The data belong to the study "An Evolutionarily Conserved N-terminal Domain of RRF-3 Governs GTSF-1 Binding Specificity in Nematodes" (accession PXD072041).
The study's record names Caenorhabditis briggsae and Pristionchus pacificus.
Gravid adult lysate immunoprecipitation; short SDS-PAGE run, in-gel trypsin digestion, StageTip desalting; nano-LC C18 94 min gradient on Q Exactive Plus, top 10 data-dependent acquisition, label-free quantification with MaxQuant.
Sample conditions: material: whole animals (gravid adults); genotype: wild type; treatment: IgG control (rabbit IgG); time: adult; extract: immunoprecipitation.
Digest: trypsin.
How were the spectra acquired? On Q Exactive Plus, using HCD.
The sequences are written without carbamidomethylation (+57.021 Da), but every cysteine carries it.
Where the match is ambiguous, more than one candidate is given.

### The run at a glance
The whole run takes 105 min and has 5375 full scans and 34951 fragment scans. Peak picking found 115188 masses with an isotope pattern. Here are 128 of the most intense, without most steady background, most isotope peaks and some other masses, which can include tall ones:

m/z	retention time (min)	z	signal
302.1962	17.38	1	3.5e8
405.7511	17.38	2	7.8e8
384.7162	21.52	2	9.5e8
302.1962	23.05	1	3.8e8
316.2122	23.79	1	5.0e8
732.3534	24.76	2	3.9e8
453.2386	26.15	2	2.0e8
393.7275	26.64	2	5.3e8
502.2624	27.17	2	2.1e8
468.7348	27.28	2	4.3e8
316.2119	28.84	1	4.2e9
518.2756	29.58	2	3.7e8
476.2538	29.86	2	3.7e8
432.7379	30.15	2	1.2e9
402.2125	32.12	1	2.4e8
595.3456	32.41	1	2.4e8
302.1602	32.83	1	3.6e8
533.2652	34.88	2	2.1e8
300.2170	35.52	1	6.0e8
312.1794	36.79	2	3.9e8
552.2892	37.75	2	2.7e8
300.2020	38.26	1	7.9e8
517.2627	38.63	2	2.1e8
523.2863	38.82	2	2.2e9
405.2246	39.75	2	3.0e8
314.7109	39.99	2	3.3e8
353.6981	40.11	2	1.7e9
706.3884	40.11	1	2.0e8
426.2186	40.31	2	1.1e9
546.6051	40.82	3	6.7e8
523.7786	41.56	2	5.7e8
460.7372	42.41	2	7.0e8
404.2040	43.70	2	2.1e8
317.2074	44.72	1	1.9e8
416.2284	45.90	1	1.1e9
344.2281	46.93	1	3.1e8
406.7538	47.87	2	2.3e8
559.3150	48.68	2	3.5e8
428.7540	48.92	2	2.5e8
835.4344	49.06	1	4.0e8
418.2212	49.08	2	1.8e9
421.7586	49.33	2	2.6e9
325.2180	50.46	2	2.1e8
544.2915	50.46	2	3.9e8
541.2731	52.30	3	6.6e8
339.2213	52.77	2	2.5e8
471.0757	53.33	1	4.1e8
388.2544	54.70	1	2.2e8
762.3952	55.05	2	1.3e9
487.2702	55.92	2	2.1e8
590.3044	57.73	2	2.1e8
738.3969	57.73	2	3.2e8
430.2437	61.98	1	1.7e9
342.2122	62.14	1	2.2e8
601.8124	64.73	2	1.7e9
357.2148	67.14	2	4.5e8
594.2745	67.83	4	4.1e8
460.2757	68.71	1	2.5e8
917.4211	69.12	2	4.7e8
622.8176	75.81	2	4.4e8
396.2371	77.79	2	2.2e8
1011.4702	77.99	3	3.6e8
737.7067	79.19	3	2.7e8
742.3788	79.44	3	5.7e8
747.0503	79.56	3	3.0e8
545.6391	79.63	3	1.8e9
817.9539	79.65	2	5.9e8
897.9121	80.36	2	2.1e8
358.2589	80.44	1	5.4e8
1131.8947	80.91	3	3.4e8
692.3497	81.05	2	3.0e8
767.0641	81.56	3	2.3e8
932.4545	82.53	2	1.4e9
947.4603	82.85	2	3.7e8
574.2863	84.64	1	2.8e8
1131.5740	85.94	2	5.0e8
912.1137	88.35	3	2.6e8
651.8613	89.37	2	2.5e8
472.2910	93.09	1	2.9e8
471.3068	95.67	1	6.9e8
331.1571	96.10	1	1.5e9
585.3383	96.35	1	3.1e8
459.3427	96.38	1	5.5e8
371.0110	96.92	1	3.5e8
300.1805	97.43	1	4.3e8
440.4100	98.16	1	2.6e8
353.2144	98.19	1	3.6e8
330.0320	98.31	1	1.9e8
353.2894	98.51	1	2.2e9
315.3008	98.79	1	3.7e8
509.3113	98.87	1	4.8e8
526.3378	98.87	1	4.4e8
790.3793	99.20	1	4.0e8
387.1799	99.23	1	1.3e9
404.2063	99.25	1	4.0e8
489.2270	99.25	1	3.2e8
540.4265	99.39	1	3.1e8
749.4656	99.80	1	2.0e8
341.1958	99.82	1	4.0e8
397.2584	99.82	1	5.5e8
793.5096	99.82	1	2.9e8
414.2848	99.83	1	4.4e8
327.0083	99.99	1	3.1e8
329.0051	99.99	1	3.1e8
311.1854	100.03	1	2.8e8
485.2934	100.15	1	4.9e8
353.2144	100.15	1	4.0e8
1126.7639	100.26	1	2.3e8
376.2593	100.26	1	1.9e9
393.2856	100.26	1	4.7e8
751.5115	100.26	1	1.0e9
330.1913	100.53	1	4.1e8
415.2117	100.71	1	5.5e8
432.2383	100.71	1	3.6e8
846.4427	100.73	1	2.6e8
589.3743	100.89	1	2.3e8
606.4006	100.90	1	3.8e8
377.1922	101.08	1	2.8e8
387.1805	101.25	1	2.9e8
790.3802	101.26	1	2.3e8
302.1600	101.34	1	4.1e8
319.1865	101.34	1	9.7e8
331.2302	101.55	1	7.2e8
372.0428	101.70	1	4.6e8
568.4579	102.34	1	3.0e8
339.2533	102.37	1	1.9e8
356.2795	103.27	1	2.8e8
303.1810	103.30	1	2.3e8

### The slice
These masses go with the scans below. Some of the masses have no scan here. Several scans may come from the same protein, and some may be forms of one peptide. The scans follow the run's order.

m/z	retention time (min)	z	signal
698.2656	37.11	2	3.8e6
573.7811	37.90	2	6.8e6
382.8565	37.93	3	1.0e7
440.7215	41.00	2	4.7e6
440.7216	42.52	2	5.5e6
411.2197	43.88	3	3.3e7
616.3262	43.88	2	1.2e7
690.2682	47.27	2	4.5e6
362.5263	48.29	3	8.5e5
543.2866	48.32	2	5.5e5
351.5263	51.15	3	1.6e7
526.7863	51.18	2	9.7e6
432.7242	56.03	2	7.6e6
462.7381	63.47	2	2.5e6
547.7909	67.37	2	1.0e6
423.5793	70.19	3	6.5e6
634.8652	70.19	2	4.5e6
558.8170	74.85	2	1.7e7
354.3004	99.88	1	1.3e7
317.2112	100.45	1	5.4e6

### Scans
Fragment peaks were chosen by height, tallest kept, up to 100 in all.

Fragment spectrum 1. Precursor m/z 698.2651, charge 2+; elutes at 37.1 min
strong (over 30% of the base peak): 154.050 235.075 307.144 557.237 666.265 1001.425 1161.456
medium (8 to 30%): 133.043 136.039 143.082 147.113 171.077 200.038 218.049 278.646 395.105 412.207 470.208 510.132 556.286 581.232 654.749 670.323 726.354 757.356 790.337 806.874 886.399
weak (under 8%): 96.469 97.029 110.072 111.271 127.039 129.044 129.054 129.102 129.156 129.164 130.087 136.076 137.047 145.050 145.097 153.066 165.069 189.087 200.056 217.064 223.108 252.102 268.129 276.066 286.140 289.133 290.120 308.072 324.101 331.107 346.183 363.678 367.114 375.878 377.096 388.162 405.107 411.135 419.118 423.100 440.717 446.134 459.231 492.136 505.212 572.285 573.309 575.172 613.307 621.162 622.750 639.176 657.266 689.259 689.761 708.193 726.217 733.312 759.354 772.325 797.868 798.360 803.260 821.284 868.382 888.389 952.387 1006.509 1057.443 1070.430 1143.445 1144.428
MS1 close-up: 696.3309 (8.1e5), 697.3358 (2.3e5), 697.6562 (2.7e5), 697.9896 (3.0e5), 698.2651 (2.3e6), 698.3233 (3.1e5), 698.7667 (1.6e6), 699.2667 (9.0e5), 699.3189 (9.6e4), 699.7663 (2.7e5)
Assigned peaks:
| m/z | ion |
|---|---|
| 147.113 | y1 +K |
| 307.144 | y2 +C |
| 470.208 | y3 +Y |
| 557.237 | y4 +S |
| 670.323 | y5 +L |
| 757.356 | y6 +S |
| 886.399 | y7 +E |
| 1001.425 | y8 +D |
| 1161.456 | y9 +C |
| 581.232 | y9^2 |
| 654.749 | y10^2 +M[Oxidation] |
| 235.075 | b2 +SM[Oxidation] |
| 395.105 | b3 +C |
| 510.132 | b4 +D |
| 639.176 | b5 +E |
| 129.102 | y1-H2O |
| 130.087 | y1-NH3 |
| 289.133 | y2-H2O |
| 290.120 | y2-NH3 |
| 868.382 | y7-H2O |
| 1143.445 | y9-H2O |
| 1144.428 | y9-NH3 |
| 622.750 | y10-CH4SO^2 |
| 171.077 | b2-CH4SO |
| 217.064 | b2-H2O |
| 331.107 | b3-CH4SO |
| 377.096 | b3-H2O |
| 446.134 | b4-CH4SO |
| 621.162 | b5-H2O |
| 708.193 | b6-H2O |
| 821.284 | b7-H2O |
| 367.114 | a3 |
| 666.265 | prec-CH4SO^2 |
| 689.259 | prec-H2O^2 |
| 276.066 | internal CD |
| 308.072 | internal M[Oxidation]C |
| 324.101 | internal YC |
| 405.107 | internal CDE |
| 411.135 | internal SYC |
| 423.100 | internal M[Oxidation]CD |
| 492.136 | internal CDES |
| 133.043 | imm. C(cam) |
| 136.076 | imm. Y |
| 689.761 | prec-H2O^2 iso1 |
Top hit: SM[Oxidation]CDESLSYCK
Match confidence: 0.99
Source protein: Uncharacterized protein (WBGene00277695, A0A2A6BJQ7, Pristionchus pacificus)

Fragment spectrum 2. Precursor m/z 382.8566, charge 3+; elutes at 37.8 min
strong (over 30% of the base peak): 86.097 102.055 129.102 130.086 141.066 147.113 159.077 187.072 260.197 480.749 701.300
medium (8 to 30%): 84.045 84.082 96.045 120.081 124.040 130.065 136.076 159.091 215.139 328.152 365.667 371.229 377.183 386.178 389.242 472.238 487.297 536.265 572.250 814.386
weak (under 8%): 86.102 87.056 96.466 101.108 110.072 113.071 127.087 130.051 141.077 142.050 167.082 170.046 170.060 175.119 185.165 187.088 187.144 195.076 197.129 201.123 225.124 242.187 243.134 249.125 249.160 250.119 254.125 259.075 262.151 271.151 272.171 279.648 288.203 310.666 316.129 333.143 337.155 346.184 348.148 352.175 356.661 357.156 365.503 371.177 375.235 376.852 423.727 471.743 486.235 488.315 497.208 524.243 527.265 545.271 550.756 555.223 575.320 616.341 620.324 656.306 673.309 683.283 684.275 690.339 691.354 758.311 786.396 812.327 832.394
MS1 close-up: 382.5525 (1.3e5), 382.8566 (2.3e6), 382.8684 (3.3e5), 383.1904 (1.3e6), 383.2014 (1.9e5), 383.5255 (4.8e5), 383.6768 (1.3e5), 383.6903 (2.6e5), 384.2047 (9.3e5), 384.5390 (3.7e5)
Assigned peaks:
| m/z | ion |
|---|---|
| 147.113 | y1 +K |
| 260.197 | y2 +L |
| 389.242 | y3 +E |
| 575.320 | y4 +W |
| 423.727 | y6^2 +RD |
| 480.749 | y7^2 +N |
| 545.271 | y8^2 +E |
| 187.072 | b2 +GE |
| 129.102 | y1-H2O |
| 130.086 | y1-NH3 |
| 242.187 | y2-H2O |
| 371.229 | y3-H2O |
| 279.648 | y4-NH3^2 |
| 471.743 | y7-H2O^2 |
| 472.238 | y7-NH3^2 |
| 536.265 | y8-H2O^2 |
| 159.077 | a2 |
| 376.852 | prec-H2O^3 |
| 377.183 | prec-NH3^3 |
| 215.139 | internal EL-CO |
| 225.124 | internal EL-H2O |
| 243.134 | internal EL |
| 271.151 | internal NR |
| 316.129 | internal WE |
| 386.178 | internal NRD |
| 84.045 | imm. E-H2O |
| 84.082 | imm. K-NH3 |
| 86.097 | imm. L/I |
| 87.056 | imm. N |
| 101.108 | imm. K |
| 102.055 | imm. E |
| 159.091 | imm. W |
Top hit: GENRDWELK
Match confidence: 0.99
Source protein: Uncharacterized protein (WBGene00277695, A0A2A6BJQ7, Pristionchus pacificus)

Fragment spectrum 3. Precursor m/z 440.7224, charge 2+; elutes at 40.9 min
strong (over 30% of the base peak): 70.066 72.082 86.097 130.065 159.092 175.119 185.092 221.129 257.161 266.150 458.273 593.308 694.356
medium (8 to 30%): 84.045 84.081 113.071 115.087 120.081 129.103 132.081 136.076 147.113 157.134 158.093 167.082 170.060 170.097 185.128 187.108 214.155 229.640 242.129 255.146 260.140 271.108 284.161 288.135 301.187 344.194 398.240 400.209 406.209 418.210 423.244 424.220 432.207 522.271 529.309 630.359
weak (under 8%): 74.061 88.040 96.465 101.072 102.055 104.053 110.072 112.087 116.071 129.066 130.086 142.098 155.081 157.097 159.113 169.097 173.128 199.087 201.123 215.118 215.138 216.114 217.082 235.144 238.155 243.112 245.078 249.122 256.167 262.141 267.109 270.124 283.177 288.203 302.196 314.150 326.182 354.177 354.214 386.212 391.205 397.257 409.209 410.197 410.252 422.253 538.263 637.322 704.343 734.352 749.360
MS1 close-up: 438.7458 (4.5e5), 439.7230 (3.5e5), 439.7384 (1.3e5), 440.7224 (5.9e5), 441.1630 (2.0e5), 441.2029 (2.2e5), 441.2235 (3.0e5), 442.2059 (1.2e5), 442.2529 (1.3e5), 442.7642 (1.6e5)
Assigned peaks:
| m/z | ion |
|---|---|
| 175.119 | y1 +R |
| 288.203 | y2 +I |
| 522.271 | y4 +SM[Oxidation] |
| 593.308 | y5 +A |
| 694.356 | y6 +T |
| 288.135 | b2 +WT |
| 158.093 | y1-NH3 |
| 418.210 | y3-NH3 |
| 458.273 | y4-CH4SO |
| 529.309 | y5-CH4SO |
| 630.359 | y6-CH4SO |
| 270.124 | b2-H2O |
| 260.140 | a2 |
| 432.207 | prec-NH3^2 |
| 74.061 | imm. T |
| 86.097 | imm. L/I |
| 104.053 | imm. M |
| 112.087 | imm. R-NH3 |
| 159.092 | imm. W |
Top hit: WTASM[Oxidation]IR
Match confidence: 0.98
Source protein: Uncharacterized protein (WBGene00277695, A0A2A6BJQ7, Pristionchus pacificus)

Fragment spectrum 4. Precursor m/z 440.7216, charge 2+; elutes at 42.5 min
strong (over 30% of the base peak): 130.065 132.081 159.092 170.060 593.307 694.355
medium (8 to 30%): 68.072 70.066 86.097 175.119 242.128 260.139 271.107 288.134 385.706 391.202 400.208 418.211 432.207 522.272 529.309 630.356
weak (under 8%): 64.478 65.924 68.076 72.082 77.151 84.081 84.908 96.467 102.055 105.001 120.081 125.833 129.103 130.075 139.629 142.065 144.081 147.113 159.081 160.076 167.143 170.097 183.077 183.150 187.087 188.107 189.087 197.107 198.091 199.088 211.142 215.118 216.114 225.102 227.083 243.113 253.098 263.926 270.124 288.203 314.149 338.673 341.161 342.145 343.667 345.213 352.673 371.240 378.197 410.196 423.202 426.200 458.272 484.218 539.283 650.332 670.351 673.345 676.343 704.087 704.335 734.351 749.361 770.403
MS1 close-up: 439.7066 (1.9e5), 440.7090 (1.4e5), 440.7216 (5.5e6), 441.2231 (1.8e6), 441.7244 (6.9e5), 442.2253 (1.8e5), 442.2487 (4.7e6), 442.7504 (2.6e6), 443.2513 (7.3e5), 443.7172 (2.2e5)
The same precursor as scan 3, but 2 min later. Recurring here: that scan's b2, y1, y2, y4, y5 and y6.
Assigned peaks:
| m/z | ion |
|---|---|
| 175.119 | y1 +R |
| 288.203 | y2 +I |
| 522.272 | y4 +SM[Oxidation] |
| 593.307 | y5 +A |
| 694.355 | y6 +T |
| 288.134 | b2 +WT |
| 371.240 | y3-CH4SO |
| 418.211 | y3-NH3 |
| 458.272 | y4-CH4SO |
| 529.309 | y5-CH4SO |
| 630.356 | y6-CH4SO |
| 676.343 | y6-H2O |
| 338.673 | y6-H2O^2 |
| 270.124 | b2-H2O |
| 341.161 | b3-H2O |
| 260.139 | a2 |
| 432.207 | prec-NH3^2 |
| 86.097 | imm. L/I |
| 159.092 | imm. W |
Top hit: WTASM[Oxidation]IR
Match confidence: 0.99
Source protein: Uncharacterized protein (WBGene00277695, A0A2A6BJQ7, Pristionchus pacificus)

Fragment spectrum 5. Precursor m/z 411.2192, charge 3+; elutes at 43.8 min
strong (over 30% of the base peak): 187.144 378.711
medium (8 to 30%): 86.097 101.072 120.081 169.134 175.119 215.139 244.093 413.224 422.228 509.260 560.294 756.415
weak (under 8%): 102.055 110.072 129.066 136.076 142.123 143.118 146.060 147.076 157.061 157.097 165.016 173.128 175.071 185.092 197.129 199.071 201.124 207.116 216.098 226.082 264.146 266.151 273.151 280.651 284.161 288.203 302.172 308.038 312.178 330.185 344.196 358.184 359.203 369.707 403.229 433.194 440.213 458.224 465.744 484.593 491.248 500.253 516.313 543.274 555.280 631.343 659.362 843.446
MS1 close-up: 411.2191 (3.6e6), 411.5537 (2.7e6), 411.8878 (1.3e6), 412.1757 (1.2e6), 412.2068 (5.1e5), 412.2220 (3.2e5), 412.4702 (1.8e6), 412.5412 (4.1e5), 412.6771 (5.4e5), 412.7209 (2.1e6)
Assigned peaks:
| m/z | ion |
|---|---|
| 175.119 | y1 +R |
| 312.178 | y2 +H |
| 413.224 | y3 +T |
| 207.116 | y3^2 |
| 560.294 | y4 +F |
| 280.651 | y4^2 |
| 659.362 | y5 +V |
| 330.185 | y5^2 |
| 756.415 | y6 +P |
| 378.711 | y6^2 |
| 843.446 | y7 +S |
| 422.228 | y7^2 |
| 465.744 | y8^2 +S |
| 509.260 | y9^2 +S |
| 215.139 | b2 +TL |
| 302.172 | b3 +S |
| 369.707 | y6-H2O^2 |
| 500.253 | y9-H2O^2 |
| 197.129 | b2-H2O |
| 284.161 | b3-H2O |
| 458.224 | b5-H2O |
| 555.280 | b6-H2O |
| 187.144 | a2 |
| 147.076 | internal SS-CO |
| 157.061 | internal SS-H2O |
| 157.097 | internal SP-CO |
| 173.128 | internal LS-CO |
| 175.071 | internal SS |
| 185.092 | internal SP |
| 201.124 | internal LS |
| 344.196 | internal PVF |
| 86.097 | imm. L/I |
| 110.072 | imm. H |
| 120.081 | imm. F |
Top hit: TLSSSPVFTHR
Match confidence: 0.99
Source protein: Uncharacterized protein (WBGene00277695, A0A2A6BJQ7, Pristionchus pacificus)

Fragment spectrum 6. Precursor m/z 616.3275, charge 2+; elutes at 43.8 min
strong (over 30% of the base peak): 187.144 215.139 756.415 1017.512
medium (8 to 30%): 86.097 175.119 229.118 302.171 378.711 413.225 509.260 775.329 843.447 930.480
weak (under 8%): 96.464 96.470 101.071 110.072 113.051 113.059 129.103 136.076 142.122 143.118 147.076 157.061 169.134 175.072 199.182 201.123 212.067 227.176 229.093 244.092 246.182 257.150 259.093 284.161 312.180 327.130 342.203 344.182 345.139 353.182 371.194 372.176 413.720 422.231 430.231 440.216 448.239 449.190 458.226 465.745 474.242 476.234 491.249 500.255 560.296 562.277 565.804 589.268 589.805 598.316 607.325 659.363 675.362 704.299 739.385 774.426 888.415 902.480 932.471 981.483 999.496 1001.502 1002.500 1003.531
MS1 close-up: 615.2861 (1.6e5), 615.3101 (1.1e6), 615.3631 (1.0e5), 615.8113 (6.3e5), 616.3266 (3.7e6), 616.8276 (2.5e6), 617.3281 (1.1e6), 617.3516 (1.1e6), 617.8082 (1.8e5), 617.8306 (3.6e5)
The same neutral mass as scan 5, at another charge and at about the same time. Shared peaks include that scan's y4, y5, y6, y6^2, y7, y7^2, y8^2 and y9^2.
Assigned peaks:
| m/z | ion |
|---|---|
| 175.119 | y1 +R |
| 312.180 | y2 +H |
| 413.225 | y3 +T |
| 560.296 | y4 +F |
| 659.363 | y5 +V |
| 756.415 | y6 +P |
| 378.711 | y6^2 |
| 843.447 | y7 +S |
| 422.231 | y7^2 |
| 930.480 | y8 +S |
| 465.745 | y8^2 |
| 1017.512 | y9 +S |
| 509.260 | y9^2 |
| 565.804 | y10^2 +L |
| 215.139 | b2 +TL |
| 302.171 | b3 +S |
| 476.234 | b5 +SS |
| 739.385 | y6-NH3 |
| 999.496 | y9-H2O |
| 500.255 | y9-H2O^2 |
| 284.161 | b3-H2O |
| 371.194 | b4-H2O |
| 458.226 | b5-H2O |
| 187.144 | a2 |
| 448.239 | a5 |
| 607.325 | prec-H2O^2 |
| 147.076 | internal SS-CO |
| 157.061 | internal SS-H2O |
| 175.072 | internal SS |
| 201.123 | internal LS |
| 86.097 | imm. L/I |
| 110.072 | imm. H |
Top hit: TLSSSPVFTHR
Match confidence: 0.99
Source protein: Uncharacterized protein (WBGene00277695, A0A2A6BJQ7, Pristionchus pacificus)

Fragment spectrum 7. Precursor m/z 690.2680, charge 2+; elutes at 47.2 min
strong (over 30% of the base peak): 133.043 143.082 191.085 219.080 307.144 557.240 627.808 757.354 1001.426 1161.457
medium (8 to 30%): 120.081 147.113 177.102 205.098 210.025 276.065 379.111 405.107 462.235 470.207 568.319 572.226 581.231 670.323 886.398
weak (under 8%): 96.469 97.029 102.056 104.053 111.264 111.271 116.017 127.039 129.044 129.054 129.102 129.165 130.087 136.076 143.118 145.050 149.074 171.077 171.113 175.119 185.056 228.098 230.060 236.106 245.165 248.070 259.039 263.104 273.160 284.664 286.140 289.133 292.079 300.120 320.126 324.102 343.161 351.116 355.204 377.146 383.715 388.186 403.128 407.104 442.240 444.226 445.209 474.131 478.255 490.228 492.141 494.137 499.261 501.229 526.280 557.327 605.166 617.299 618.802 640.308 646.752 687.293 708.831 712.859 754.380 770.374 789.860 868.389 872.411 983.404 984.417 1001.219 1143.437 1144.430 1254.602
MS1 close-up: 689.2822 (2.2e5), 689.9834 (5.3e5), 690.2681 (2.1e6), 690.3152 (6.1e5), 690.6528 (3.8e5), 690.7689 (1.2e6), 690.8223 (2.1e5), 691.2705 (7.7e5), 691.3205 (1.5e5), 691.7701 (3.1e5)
Compared with scan 1, this peptide measures about 15.99 Da lighter. Shared peaks include that scan's y3, y4, y5, y6, y7, y8, y9 and y9^2. Moved by the same mass, divided by the ion's charge: that scan's b2 to 219.080, b3 to 379.111, b4 to 494.137, y10^2 to 646.752.
Assigned peaks:
| m/z | ion |
|---|---|
| 147.113 | y1 +K |
| 307.144 | y2 +C |
| 470.207 | y3 +Y |
| 557.240 | y4 +S |
| 670.323 | y5 +L |
| 757.354 | y6 +S |
| 886.398 | y7 +E |
| 1001.426 | y8 +D |
| 1161.457 | y9 +C |
| 581.231 | y9^2 |
| 646.752 | y10^2 +M |
| 219.080 | b2 +SM |
| 379.111 | b3 +C |
| 494.137 | b4 +D |
| 129.102 | y1-H2O |
| 130.087 | y1-NH3 |
| 289.133 | y2-H2O |
| 868.389 | y7-H2O |
| 1143.437 | y9-H2O |
| 1144.430 | y9-NH3 |
| 572.226 | y9-H2O^2 |
| 605.166 | b5-H2O |
| 191.085 | a2 |
| 351.116 | a3 |
| 248.070 | internal CD-CO |
| 276.065 | internal CD |
| 292.079 | internal MC |
| 324.102 | internal YC |
| 405.107 | internal CDE |
| 407.104 | internal MCD |
| 492.141 | internal CDES |
| 102.056 | imm. E |
| 104.053 | imm. M |
| 133.043 | imm. C(cam) |
| 136.076 | imm. Y |
Top hit: SMCDESLSYCK
Match confidence: 0.99
Source protein: Uncharacterized protein (WBGene00277695, A0A2A6BJQ7, Pristionchus pacificus)

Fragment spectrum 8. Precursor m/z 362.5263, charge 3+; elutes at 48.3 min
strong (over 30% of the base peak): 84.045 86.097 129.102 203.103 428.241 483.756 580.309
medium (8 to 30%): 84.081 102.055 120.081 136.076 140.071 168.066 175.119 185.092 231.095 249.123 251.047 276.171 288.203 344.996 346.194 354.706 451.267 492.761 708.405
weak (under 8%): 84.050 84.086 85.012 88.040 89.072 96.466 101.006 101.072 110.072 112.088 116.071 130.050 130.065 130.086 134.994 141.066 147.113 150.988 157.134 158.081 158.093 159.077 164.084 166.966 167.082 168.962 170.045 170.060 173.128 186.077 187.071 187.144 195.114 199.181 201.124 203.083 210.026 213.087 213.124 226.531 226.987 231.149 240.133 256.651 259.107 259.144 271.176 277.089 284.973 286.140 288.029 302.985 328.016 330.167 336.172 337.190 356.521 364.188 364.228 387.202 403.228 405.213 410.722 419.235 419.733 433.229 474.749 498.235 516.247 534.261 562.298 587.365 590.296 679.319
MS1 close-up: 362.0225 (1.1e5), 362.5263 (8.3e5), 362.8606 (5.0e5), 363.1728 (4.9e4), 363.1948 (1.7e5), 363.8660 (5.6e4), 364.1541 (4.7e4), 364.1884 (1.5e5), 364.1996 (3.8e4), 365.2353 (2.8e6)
Assigned peaks:
| m/z | ion |
|---|---|
| 175.119 | y1 +R |
| 288.203 | y2 +L |
| 451.267 | y3 +Y |
| 580.309 | y4 +E |
| 708.405 | y5 +K |
| 354.706 | y5^2 |
| 428.241 | y6^2 +F |
| 492.761 | y7^2 +E |
| 231.095 | b2 +TE |
| 158.093 | y1-NH3 |
| 271.176 | y2-NH3 |
| 562.298 | y4-H2O |
| 346.194 | y5-NH3^2 |
| 419.235 | y6-H2O^2 |
| 483.756 | y7-H2O^2 |
| 213.087 | b2-H2O |
| 203.103 | a2 |
| 356.521 | prec-H2O^3 |
| 276.171 | internal FK |
| 387.202 | internal EFK-H2O |
| 405.213 | internal EFK |
| 84.045 | imm. E-H2O |
| 84.081 | imm. K-NH3 |
| 86.097 | imm. L/I |
| 102.055 | imm. E |
| 112.088 | imm. R-NH3 |
| 120.081 | imm. F |
| 136.076 | imm. Y |
| 419.733 | y6-H2O^2 iso1 |
Top hit: TEFKEYLR
Match confidence: 0.99
Source protein: Uncharacterized protein (WBGene00277695, A0A2A6BJQ7, Pristionchus pacificus)

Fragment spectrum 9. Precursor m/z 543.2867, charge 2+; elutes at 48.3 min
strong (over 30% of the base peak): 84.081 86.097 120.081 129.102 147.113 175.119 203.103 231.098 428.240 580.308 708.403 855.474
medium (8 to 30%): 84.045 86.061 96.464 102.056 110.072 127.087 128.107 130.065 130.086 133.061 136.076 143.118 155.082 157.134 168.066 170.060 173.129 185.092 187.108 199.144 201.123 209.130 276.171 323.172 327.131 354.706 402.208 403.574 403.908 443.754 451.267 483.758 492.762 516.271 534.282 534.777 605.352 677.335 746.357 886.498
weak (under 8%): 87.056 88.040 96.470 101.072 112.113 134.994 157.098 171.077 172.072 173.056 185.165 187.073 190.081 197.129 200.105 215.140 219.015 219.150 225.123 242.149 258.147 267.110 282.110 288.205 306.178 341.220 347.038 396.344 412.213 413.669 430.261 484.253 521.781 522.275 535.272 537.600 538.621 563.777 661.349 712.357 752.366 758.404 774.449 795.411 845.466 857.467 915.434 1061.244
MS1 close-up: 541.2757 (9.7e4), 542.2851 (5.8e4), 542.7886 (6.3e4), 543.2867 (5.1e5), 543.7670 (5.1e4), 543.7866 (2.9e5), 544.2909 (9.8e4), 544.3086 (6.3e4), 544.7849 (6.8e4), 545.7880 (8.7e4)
Same neutral mass as scan 8, at another charge and at about the same time. The peaks in common include that scan's y1, y2, y3, y4, y5, y5^2, y6^2 and y7^2.
Assigned peaks:
| m/z | ion |
|---|---|
| 175.119 | y1 +R |
| 288.205 | y2 +L |
| 451.267 | y3 +Y |
| 580.308 | y4 +E |
| 708.403 | y5 +K |
| 354.706 | y5^2 |
| 855.474 | y6 +F |
| 428.240 | y6^2 |
| 492.762 | y7^2 +E |
| 231.098 | b2 +TE |
| 483.758 | y7-H2O^2 |
| 484.253 | y7-NH3^2 |
| 203.103 | a2 |
| 534.282 | prec-H2O^2 |
| 534.777 | prec-NH3^2 |
| 258.147 | internal KE |
| 276.171 | internal FK |
| 84.045 | imm. E-H2O |
| 84.081 | imm. K-NH3 |
| 86.097 | imm. L/I |
| 102.056 | imm. E |
| 120.081 | imm. F |
| 136.076 | imm. Y |
Top hit: TEFKEYLR
Match confidence: 0.99
Source protein: Uncharacterized protein (WBGene00277695, A0A2A6BJQ7, Pristionchus pacificus)

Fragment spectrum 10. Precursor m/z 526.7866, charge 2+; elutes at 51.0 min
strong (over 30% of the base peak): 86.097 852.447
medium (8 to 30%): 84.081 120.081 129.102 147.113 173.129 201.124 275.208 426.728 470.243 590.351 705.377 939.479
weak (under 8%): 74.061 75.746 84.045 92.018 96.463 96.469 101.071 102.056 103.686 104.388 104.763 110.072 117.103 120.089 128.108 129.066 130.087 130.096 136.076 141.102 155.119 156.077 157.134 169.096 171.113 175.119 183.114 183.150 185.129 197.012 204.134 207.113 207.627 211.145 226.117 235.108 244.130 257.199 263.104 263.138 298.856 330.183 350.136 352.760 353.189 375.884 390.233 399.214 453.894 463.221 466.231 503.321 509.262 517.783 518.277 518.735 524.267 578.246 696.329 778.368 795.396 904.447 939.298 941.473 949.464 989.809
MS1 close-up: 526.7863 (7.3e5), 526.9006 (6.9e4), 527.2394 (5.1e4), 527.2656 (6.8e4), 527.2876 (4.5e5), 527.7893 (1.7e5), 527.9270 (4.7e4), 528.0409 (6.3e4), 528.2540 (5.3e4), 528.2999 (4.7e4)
Assigned peaks:
| m/z | ion |
|---|---|
| 147.113 | y1 +K |
| 275.208 | y2 +K |
| 390.233 | y3 +D |
| 503.321 | y4 +I |
| 590.351 | y5 +S |
| 705.377 | y6 +D |
| 353.189 | y6^2 |
| 852.447 | y7 +F |
| 426.728 | y7^2 |
| 939.479 | y8 +S |
| 470.243 | y8^2 |
| 201.124 | b2 +LS |
| 463.221 | b4 +FD |
| 778.368 | b7 +SID |
| 129.102 | y1-H2O |
| 130.087 | y1-NH3 |
| 257.199 | y2-H2O |
| 183.114 | b2-H2O |
| 330.183 | b3-H2O |
| 173.129 | a2 |
| 517.783 | prec-H2O^2 |
| 518.277 | prec-NH3^2 |
| 207.113 | internal SF-CO |
| 235.108 | internal SF |
| 244.130 | internal DK |
| 263.104 | internal FD |
| 350.136 | internal SFD |
| 84.081 | imm. K-NH3 |
| 86.097 | imm. L/I |
| 120.081 | imm. F |
Top hit: LSFDSIDKK
Match confidence: 0.99
Source protein: Uncharacterized protein (WBGene00277695, A0A2A6BJQ7, Pristionchus pacificus)

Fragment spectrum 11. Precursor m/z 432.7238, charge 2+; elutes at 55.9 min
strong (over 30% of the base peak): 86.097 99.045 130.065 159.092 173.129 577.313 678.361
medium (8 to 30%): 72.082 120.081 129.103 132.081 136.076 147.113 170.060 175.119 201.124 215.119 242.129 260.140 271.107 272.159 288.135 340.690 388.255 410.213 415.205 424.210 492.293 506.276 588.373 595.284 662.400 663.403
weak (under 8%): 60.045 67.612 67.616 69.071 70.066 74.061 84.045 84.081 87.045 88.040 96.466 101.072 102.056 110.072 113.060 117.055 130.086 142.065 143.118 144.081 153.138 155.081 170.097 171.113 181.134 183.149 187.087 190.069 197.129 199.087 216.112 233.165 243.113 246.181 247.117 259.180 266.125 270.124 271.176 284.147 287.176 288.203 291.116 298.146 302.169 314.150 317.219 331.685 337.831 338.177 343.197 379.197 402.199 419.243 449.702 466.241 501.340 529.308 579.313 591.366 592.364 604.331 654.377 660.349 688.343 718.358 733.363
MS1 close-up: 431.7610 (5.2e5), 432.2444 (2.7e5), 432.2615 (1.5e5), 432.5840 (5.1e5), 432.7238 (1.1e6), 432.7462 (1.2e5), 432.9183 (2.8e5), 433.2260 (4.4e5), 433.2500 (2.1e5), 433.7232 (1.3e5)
Against scan 4, this peptide measures about 16.00 Da lighter. The peaks in common include that scan's b2, y1 and y2. Shifted by that mass: scan 4's y4 to 506.276, y5 to 577.313, y6 to 678.361.
Assigned peaks:
| m/z | ion |
|---|---|
| 175.119 | y1 +R |
| 288.203 | y2 +I |
| 419.243 | y3 +M |
| 506.276 | y4 +S |
| 577.313 | y5 +A |
| 678.361 | y6 +T |
| 288.135 | b2 +WT |
| 271.176 | y2-NH3 |
| 660.349 | y6-H2O |
| 270.124 | b2-H2O |
| 260.140 | a2 |
| 424.210 | prec-NH3^2 |
| 60.045 | imm. S |
| 74.061 | imm. T |
| 86.097 | imm. L/I |
| 159.092 | imm. W |
Top hit: WTASMIR
Match confidence: 0.99
Source protein: Uncharacterized protein (WBGene00277695, A0A2A6BJQ7, Pristionchus pacificus)

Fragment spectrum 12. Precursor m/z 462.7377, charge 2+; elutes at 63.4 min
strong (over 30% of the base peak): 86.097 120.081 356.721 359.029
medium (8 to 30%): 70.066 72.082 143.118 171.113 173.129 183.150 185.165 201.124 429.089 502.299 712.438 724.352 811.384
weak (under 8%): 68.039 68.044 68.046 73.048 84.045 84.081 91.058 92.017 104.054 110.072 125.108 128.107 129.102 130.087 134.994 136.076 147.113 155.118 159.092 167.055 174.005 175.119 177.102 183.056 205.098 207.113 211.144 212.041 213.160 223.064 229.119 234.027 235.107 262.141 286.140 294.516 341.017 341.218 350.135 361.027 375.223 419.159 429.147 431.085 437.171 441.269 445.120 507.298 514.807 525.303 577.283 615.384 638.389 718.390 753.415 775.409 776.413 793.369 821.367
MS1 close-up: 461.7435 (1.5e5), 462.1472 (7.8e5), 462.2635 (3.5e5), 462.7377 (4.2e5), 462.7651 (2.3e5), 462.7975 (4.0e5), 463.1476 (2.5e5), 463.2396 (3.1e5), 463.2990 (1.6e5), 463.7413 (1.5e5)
Against scan 10, the neutral mass is about 128.10 Da lighter. Shared peaks include that scan's b2 and y1. Shifted by that mass: scan 10's y3 to 262.141 (y2 here), y4 to 375.223 (y3 here), y6 to 577.283 (y5 here), y7 to 724.352 (y6 here), y8 to 811.384 (y7 here).
Assigned peaks:
| m/z | ion |
|---|---|
| 147.113 | y1 +K |
| 262.141 | y2 +D |
| 375.223 | y3 +I |
| 577.283 | y5 +DS |
| 724.352 | y6 +F |
| 811.384 | y7 +S |
| 201.124 | b2 +LS |
| 129.102 | y1-H2O |
| 130.087 | y1-NH3 |
| 793.369 | y7-H2O |
| 173.129 | a2 |
| 207.113 | internal SF-CO |
| 229.119 | internal ID |
| 235.107 | internal SF |
| 350.135 | internal SFD |
| 84.081 | imm. K-NH3 |
| 86.097 | imm. L/I |
| 120.081 | imm. F |
Top hit: LSFDSIDK
Match confidence: 0.99
Source protein: Uncharacterized protein (WBGene00277695, A0A2A6BJQ7, Pristionchus pacificus)
Likely interfering peptide: GIDLPSPPK (2+), giving b2 171.113, b3 286.140, y3 341.218, y5 525.303, y6 638.389, y7 753.415

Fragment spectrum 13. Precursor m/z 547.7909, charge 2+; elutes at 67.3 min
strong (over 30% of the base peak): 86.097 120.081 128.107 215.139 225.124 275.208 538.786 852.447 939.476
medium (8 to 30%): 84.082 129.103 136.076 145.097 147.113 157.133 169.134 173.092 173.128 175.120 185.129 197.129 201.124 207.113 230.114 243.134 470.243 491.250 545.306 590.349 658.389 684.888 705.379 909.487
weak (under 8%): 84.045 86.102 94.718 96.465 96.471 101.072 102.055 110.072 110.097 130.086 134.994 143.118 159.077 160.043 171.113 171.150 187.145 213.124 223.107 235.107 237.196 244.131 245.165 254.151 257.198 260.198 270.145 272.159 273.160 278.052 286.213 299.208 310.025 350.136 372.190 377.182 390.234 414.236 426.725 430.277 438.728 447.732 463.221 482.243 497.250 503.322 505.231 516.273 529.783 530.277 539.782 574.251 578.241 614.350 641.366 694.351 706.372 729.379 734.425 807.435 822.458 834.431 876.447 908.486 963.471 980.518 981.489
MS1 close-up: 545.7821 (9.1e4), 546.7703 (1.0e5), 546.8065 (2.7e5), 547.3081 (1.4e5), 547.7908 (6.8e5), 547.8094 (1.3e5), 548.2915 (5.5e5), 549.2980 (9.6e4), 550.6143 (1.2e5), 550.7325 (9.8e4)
Relative to scan 10, the neutral mass is about 42.01 Da heavier. Recurring here: scan 10's y3, y4, y5, y6, y7, y7^2, y8 and y8^2. Shifted by that mass: scan 10's b2 to 243.134, b4 to 505.231.
Assigned peaks:
| m/z | ion |
|---|---|
| 147.113 | y1 +K |
| 275.208 | y2 +K |
| 390.234 | y3 +D |
| 503.322 | y4 +I |
| 590.349 | y5 +S |
| 705.379 | y6 +D |
| 852.447 | y7 +F |
| 426.725 | y7^2 |
| 939.476 | y8 +S |
| 470.243 | y8^2 |
| 243.134 | b2 +[Acetyl]-LS |
| 505.231 | b4 +FD |
| 129.103 | y1-H2O |
| 130.086 | y1-NH3 |
| 257.198 | y2-H2O |
| 834.431 | y7-H2O |
| 225.124 | b2-H2O |
| 372.190 | b3-H2O |
| 574.251 | b5-H2O |
| 128.107 | a1 |
| 215.139 | a2 |
| 538.786 | prec-H2O^2 |
| 173.128 | internal SI-CO |
| 201.124 | internal SI |
| 207.113 | internal SF-CO |
| 235.107 | internal SF |
| 244.131 | internal DK |
| 350.136 | internal SFD |
| 463.221 | internal FDSI |
| 84.082 | imm. K-NH3 |
| 86.097 | imm. L/I |
| 120.081 | imm. F |
Top hit: [Acetyl]-LSFDSIDKK
Match confidence: 0.75
Source protein: Uncharacterized protein (WBGene00277695, A0A2A6BJQ7, Pristionchus pacificus), if the peptide is right

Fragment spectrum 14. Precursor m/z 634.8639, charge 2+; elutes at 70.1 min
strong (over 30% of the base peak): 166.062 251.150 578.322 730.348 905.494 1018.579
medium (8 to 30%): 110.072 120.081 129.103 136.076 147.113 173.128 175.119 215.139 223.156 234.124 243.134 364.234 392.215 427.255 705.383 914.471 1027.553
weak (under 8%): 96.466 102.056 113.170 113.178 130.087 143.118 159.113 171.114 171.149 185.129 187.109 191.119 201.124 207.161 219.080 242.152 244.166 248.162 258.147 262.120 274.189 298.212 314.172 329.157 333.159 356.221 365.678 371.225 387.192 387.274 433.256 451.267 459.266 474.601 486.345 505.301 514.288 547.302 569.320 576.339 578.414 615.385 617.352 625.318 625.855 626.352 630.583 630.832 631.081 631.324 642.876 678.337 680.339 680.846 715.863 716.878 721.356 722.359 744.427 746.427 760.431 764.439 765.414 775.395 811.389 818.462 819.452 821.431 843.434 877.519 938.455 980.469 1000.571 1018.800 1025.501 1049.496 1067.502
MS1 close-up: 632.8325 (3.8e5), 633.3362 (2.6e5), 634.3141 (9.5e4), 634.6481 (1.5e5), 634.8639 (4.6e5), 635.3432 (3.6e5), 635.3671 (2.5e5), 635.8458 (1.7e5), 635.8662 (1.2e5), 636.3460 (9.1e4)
Assigned peaks:
| m/z | ion |
|---|---|
| 147.113 | y1 +K |
| 248.162 | y2 +T |
| 392.215 | y4 +GS |
| 505.301 | y5 +I |
| 576.339 | y6 +A |
| 705.383 | y7 +E |
| 818.462 | y8 +L |
| 905.494 | y9 +S |
| 1018.579 | y10 +L |
| 578.322 | y11^2 +H |
| 251.150 | b2 +IH |
| 364.234 | b3 +L |
| 451.267 | b4 +S |
| 764.439 | b7 +LEA |
| 877.519 | b8 +I |
| 129.103 | y1-H2O |
| 130.087 | y1-NH3 |
| 1000.571 | y10-H2O |
| 569.320 | y11-H2O^2 |
| 433.256 | b4-H2O |
| 746.427 | b7-H2O |
| 223.156 | a2 |
| 625.855 | prec-H2O^2 |
| 626.352 | prec-NH3^2 |
| 143.118 | internal IG-CO |
| 171.114 | internal IG |
| 173.128 | internal LS-CO |
| 185.129 | internal AI |
| 201.124 | internal LS |
| 242.152 | internal AIG |
| 258.147 | internal IGS |
| 314.172 | internal LEA |
| 102.056 | imm. E |
| 110.072 | imm. H |
Top hit: IHLSLEAIGSTK
Match confidence: 0.99
Source protein: Uncharacterized protein (WBGene00277695, A0A2A6BJQ7, Pristionchus pacificus)
Likely interfering peptide: IEIALPNEQSR (2+), giving y1 175.119, b2 243.134, b3 356.221, b4 427.255, y6 730.348, y7 843.434, y8 914.471, y9 1027.553

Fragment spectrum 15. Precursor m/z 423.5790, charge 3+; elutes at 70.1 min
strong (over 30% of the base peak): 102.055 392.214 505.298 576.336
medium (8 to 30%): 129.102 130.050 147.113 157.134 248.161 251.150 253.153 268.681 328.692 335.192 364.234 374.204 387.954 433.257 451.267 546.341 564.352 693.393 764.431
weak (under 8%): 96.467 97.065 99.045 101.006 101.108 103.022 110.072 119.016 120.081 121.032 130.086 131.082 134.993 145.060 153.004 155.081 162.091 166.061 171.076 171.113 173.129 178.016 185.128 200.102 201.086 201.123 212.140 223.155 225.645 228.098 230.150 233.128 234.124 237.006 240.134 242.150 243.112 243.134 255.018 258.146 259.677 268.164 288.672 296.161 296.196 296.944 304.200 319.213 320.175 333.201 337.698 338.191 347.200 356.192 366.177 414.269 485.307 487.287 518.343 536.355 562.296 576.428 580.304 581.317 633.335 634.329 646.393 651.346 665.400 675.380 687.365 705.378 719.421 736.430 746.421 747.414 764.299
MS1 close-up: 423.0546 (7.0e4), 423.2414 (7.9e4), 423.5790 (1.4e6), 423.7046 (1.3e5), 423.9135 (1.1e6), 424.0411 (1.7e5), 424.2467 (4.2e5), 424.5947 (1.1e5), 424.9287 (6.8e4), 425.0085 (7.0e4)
The same neutral mass as scan 14, in a different charge state and at about the same time. Recurring here: scan 14's b4, b7, y1, y2, y4, y5, y6 and y7.
Assigned peaks:
| m/z | ion |
|---|---|
| 147.113 | y1 +K |
| 248.161 | y2 +T |
| 335.192 | y3 +S |
| 392.214 | y4 +G |
| 505.298 | y5 +I |
| 253.153 | y5^2 |
| 576.336 | y6 +A |
| 288.672 | y6^2 |
| 705.378 | y7 +E |
| 251.150 | b2 +IH |
| 364.234 | b3 +L |
| 451.267 | b4 +S |
| 564.352 | b5 +L |
| 693.393 | b6 +E |
| 347.200 | b6^2 |
| 764.431 | b7 +A |
| 129.102 | y1-H2O |
| 130.086 | y1-NH3 |
| 230.150 | y2-H2O |
| 374.204 | y4-H2O |
| 487.287 | y5-H2O |
| 687.365 | y7-H2O |
| 433.257 | b4-H2O |
| 546.341 | b5-H2O |
| 675.380 | b6-H2O |
| 338.191 | b6-H2O^2 |
| 746.421 | b7-H2O |
| 223.155 | a2 |
| 536.355 | a5 |
| 665.400 | a6 |
| 736.430 | a7 |
| 145.060 | internal GS |
| 157.134 | internal AI-CO |
| 171.113 | internal IG |
| 173.129 | internal LS-CO |
| 185.128 | internal AI |
| 201.086 | internal EA |
| 201.123 | internal LS |
| 240.134 | internal IGS-H2O |
| 242.150 | internal AIG |
| 243.134 | internal LE |
| 258.146 | internal IGS |
| 101.108 | imm. K |
| 102.055 | imm. E |
| 110.072 | imm. H |
Top hit: IHLSLEAIGSTK
Match confidence: 0.99
Source protein: Uncharacterized protein (WBGene00277695, A0A2A6BJQ7, Pristionchus pacificus)

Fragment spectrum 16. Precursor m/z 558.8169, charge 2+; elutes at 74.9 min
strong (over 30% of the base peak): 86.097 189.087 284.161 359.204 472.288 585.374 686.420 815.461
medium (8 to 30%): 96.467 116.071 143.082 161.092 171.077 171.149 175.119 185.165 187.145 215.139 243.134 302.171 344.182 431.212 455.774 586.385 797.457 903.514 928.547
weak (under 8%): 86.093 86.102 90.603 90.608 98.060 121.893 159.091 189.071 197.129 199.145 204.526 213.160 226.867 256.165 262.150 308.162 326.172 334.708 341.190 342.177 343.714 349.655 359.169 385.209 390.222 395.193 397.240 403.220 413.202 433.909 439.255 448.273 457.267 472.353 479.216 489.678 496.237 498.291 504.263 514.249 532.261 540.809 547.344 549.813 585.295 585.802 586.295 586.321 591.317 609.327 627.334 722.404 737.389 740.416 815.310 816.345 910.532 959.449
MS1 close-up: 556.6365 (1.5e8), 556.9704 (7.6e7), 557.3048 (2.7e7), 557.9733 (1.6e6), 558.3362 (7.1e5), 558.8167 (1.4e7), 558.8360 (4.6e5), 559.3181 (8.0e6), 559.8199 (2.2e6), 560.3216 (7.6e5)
Assigned peaks:
| m/z | ion |
|---|---|
| 175.119 | y1 +R |
| 262.150 | y2 +S |
| 359.204 | y3 +P |
| 472.288 | y4 +L |
| 585.374 | y5 +L |
| 686.420 | y6 +T |
| 343.714 | y6^2 |
| 815.461 | y7 +E |
| 928.547 | y8 +L |
| 189.087 | b2 +ST |
| 302.171 | b3 +L |
| 431.212 | b4 +E |
| 532.261 | b5 +T |
| 341.190 | y3-H2O |
| 342.177 | y3-NH3 |
| 334.708 | y6-H2O^2 |
| 797.457 | y7-H2O |
| 910.532 | y8-H2O |
| 455.774 | y8-H2O^2 |
| 171.077 | b2-H2O |
| 284.161 | b3-H2O |
| 413.202 | b4-H2O |
| 514.249 | b5-H2O |
| 627.334 | b6-H2O |
| 740.416 | b7-H2O |
| 161.092 | a2 |
| 403.220 | a4 |
| 504.263 | a5 |
| 549.813 | prec-H2O^2 |
| 187.145 | internal TL-CO |
| 197.129 | internal TL-H2O |
| 215.139 | internal TL |
| 243.134 | internal LE |
| 326.172 | internal TLE-H2O |
| 344.182 | internal TLE |
| 457.267 | internal LETL |
| 86.097 | imm. L/I |
Top hit: STLETLLPSR
Match confidence: 0.99
Source protein: Uncharacterized protein (WBGene00277695, A0A2A6BJQ7, Pristionchus pacificus)

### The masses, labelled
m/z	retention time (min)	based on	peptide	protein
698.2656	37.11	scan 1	SM[Oxidation]CDESLSYCK	Uncharacterized protein (A0A2A6BJQ7)
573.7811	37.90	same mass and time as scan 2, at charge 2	GENRDWELK	Uncharacterized protein (A0A2A6BJQ7)
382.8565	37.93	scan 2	GENRDWELK	Uncharacterized protein (A0A2A6BJQ7)
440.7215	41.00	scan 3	WTASM[Oxidation]IR	Uncharacterized protein (A0A2A6BJQ7)
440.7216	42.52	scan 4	WTASM[Oxidation]IR	Uncharacterized protein (A0A2A6BJQ7)
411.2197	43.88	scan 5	TLSSSPVFTHR	Uncharacterized protein (A0A2A6BJQ7)
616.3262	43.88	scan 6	TLSSSPVFTHR	Uncharacterized protein (A0A2A6BJQ7)
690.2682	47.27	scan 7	SMCDESLSYCK	Uncharacterized protein (A0A2A6BJQ7)
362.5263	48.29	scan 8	TEFKEYLR	Uncharacterized protein (A0A2A6BJQ7)
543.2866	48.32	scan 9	TEFKEYLR	Uncharacterized protein (A0A2A6BJQ7)
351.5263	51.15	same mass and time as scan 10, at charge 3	LSFDSIDKK	Uncharacterized protein (A0A2A6BJQ7)
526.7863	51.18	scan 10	LSFDSIDKK	Uncharacterized protein (A0A2A6BJQ7)
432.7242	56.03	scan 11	WTASMIR	Uncharacterized protein (A0A2A6BJQ7)
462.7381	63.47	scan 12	LSFDSIDK	Uncharacterized protein (A0A2A6BJQ7)
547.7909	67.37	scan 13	[Acetyl]-LSFDSIDKK (uncertain)	Uncharacterized protein (A0A2A6BJQ7), if the peptide is right
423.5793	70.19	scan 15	IHLSLEAIGSTK	Uncharacterized protein (A0A2A6BJQ7)
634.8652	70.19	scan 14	IHLSLEAIGSTK	Uncharacterized protein (A0A2A6BJQ7)
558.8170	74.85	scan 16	STLETLLPSR	Uncharacterized protein (A0A2A6BJQ7)
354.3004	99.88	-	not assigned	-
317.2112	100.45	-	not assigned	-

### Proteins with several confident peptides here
- Scans 1, 2, 3, 4, 5, 6, 7, 8, 9, 10, 11, 12, 14, 15 and 16: 9 peptides of Uncharacterized protein (WBGene00277695, A0A2A6BJQ7, Pristionchus pacificus). These scans cover residues 1064-1072, 1106-1136, 1146-1163 and 1169-1187 of its 1660 residues. Scan 13 may belong here too.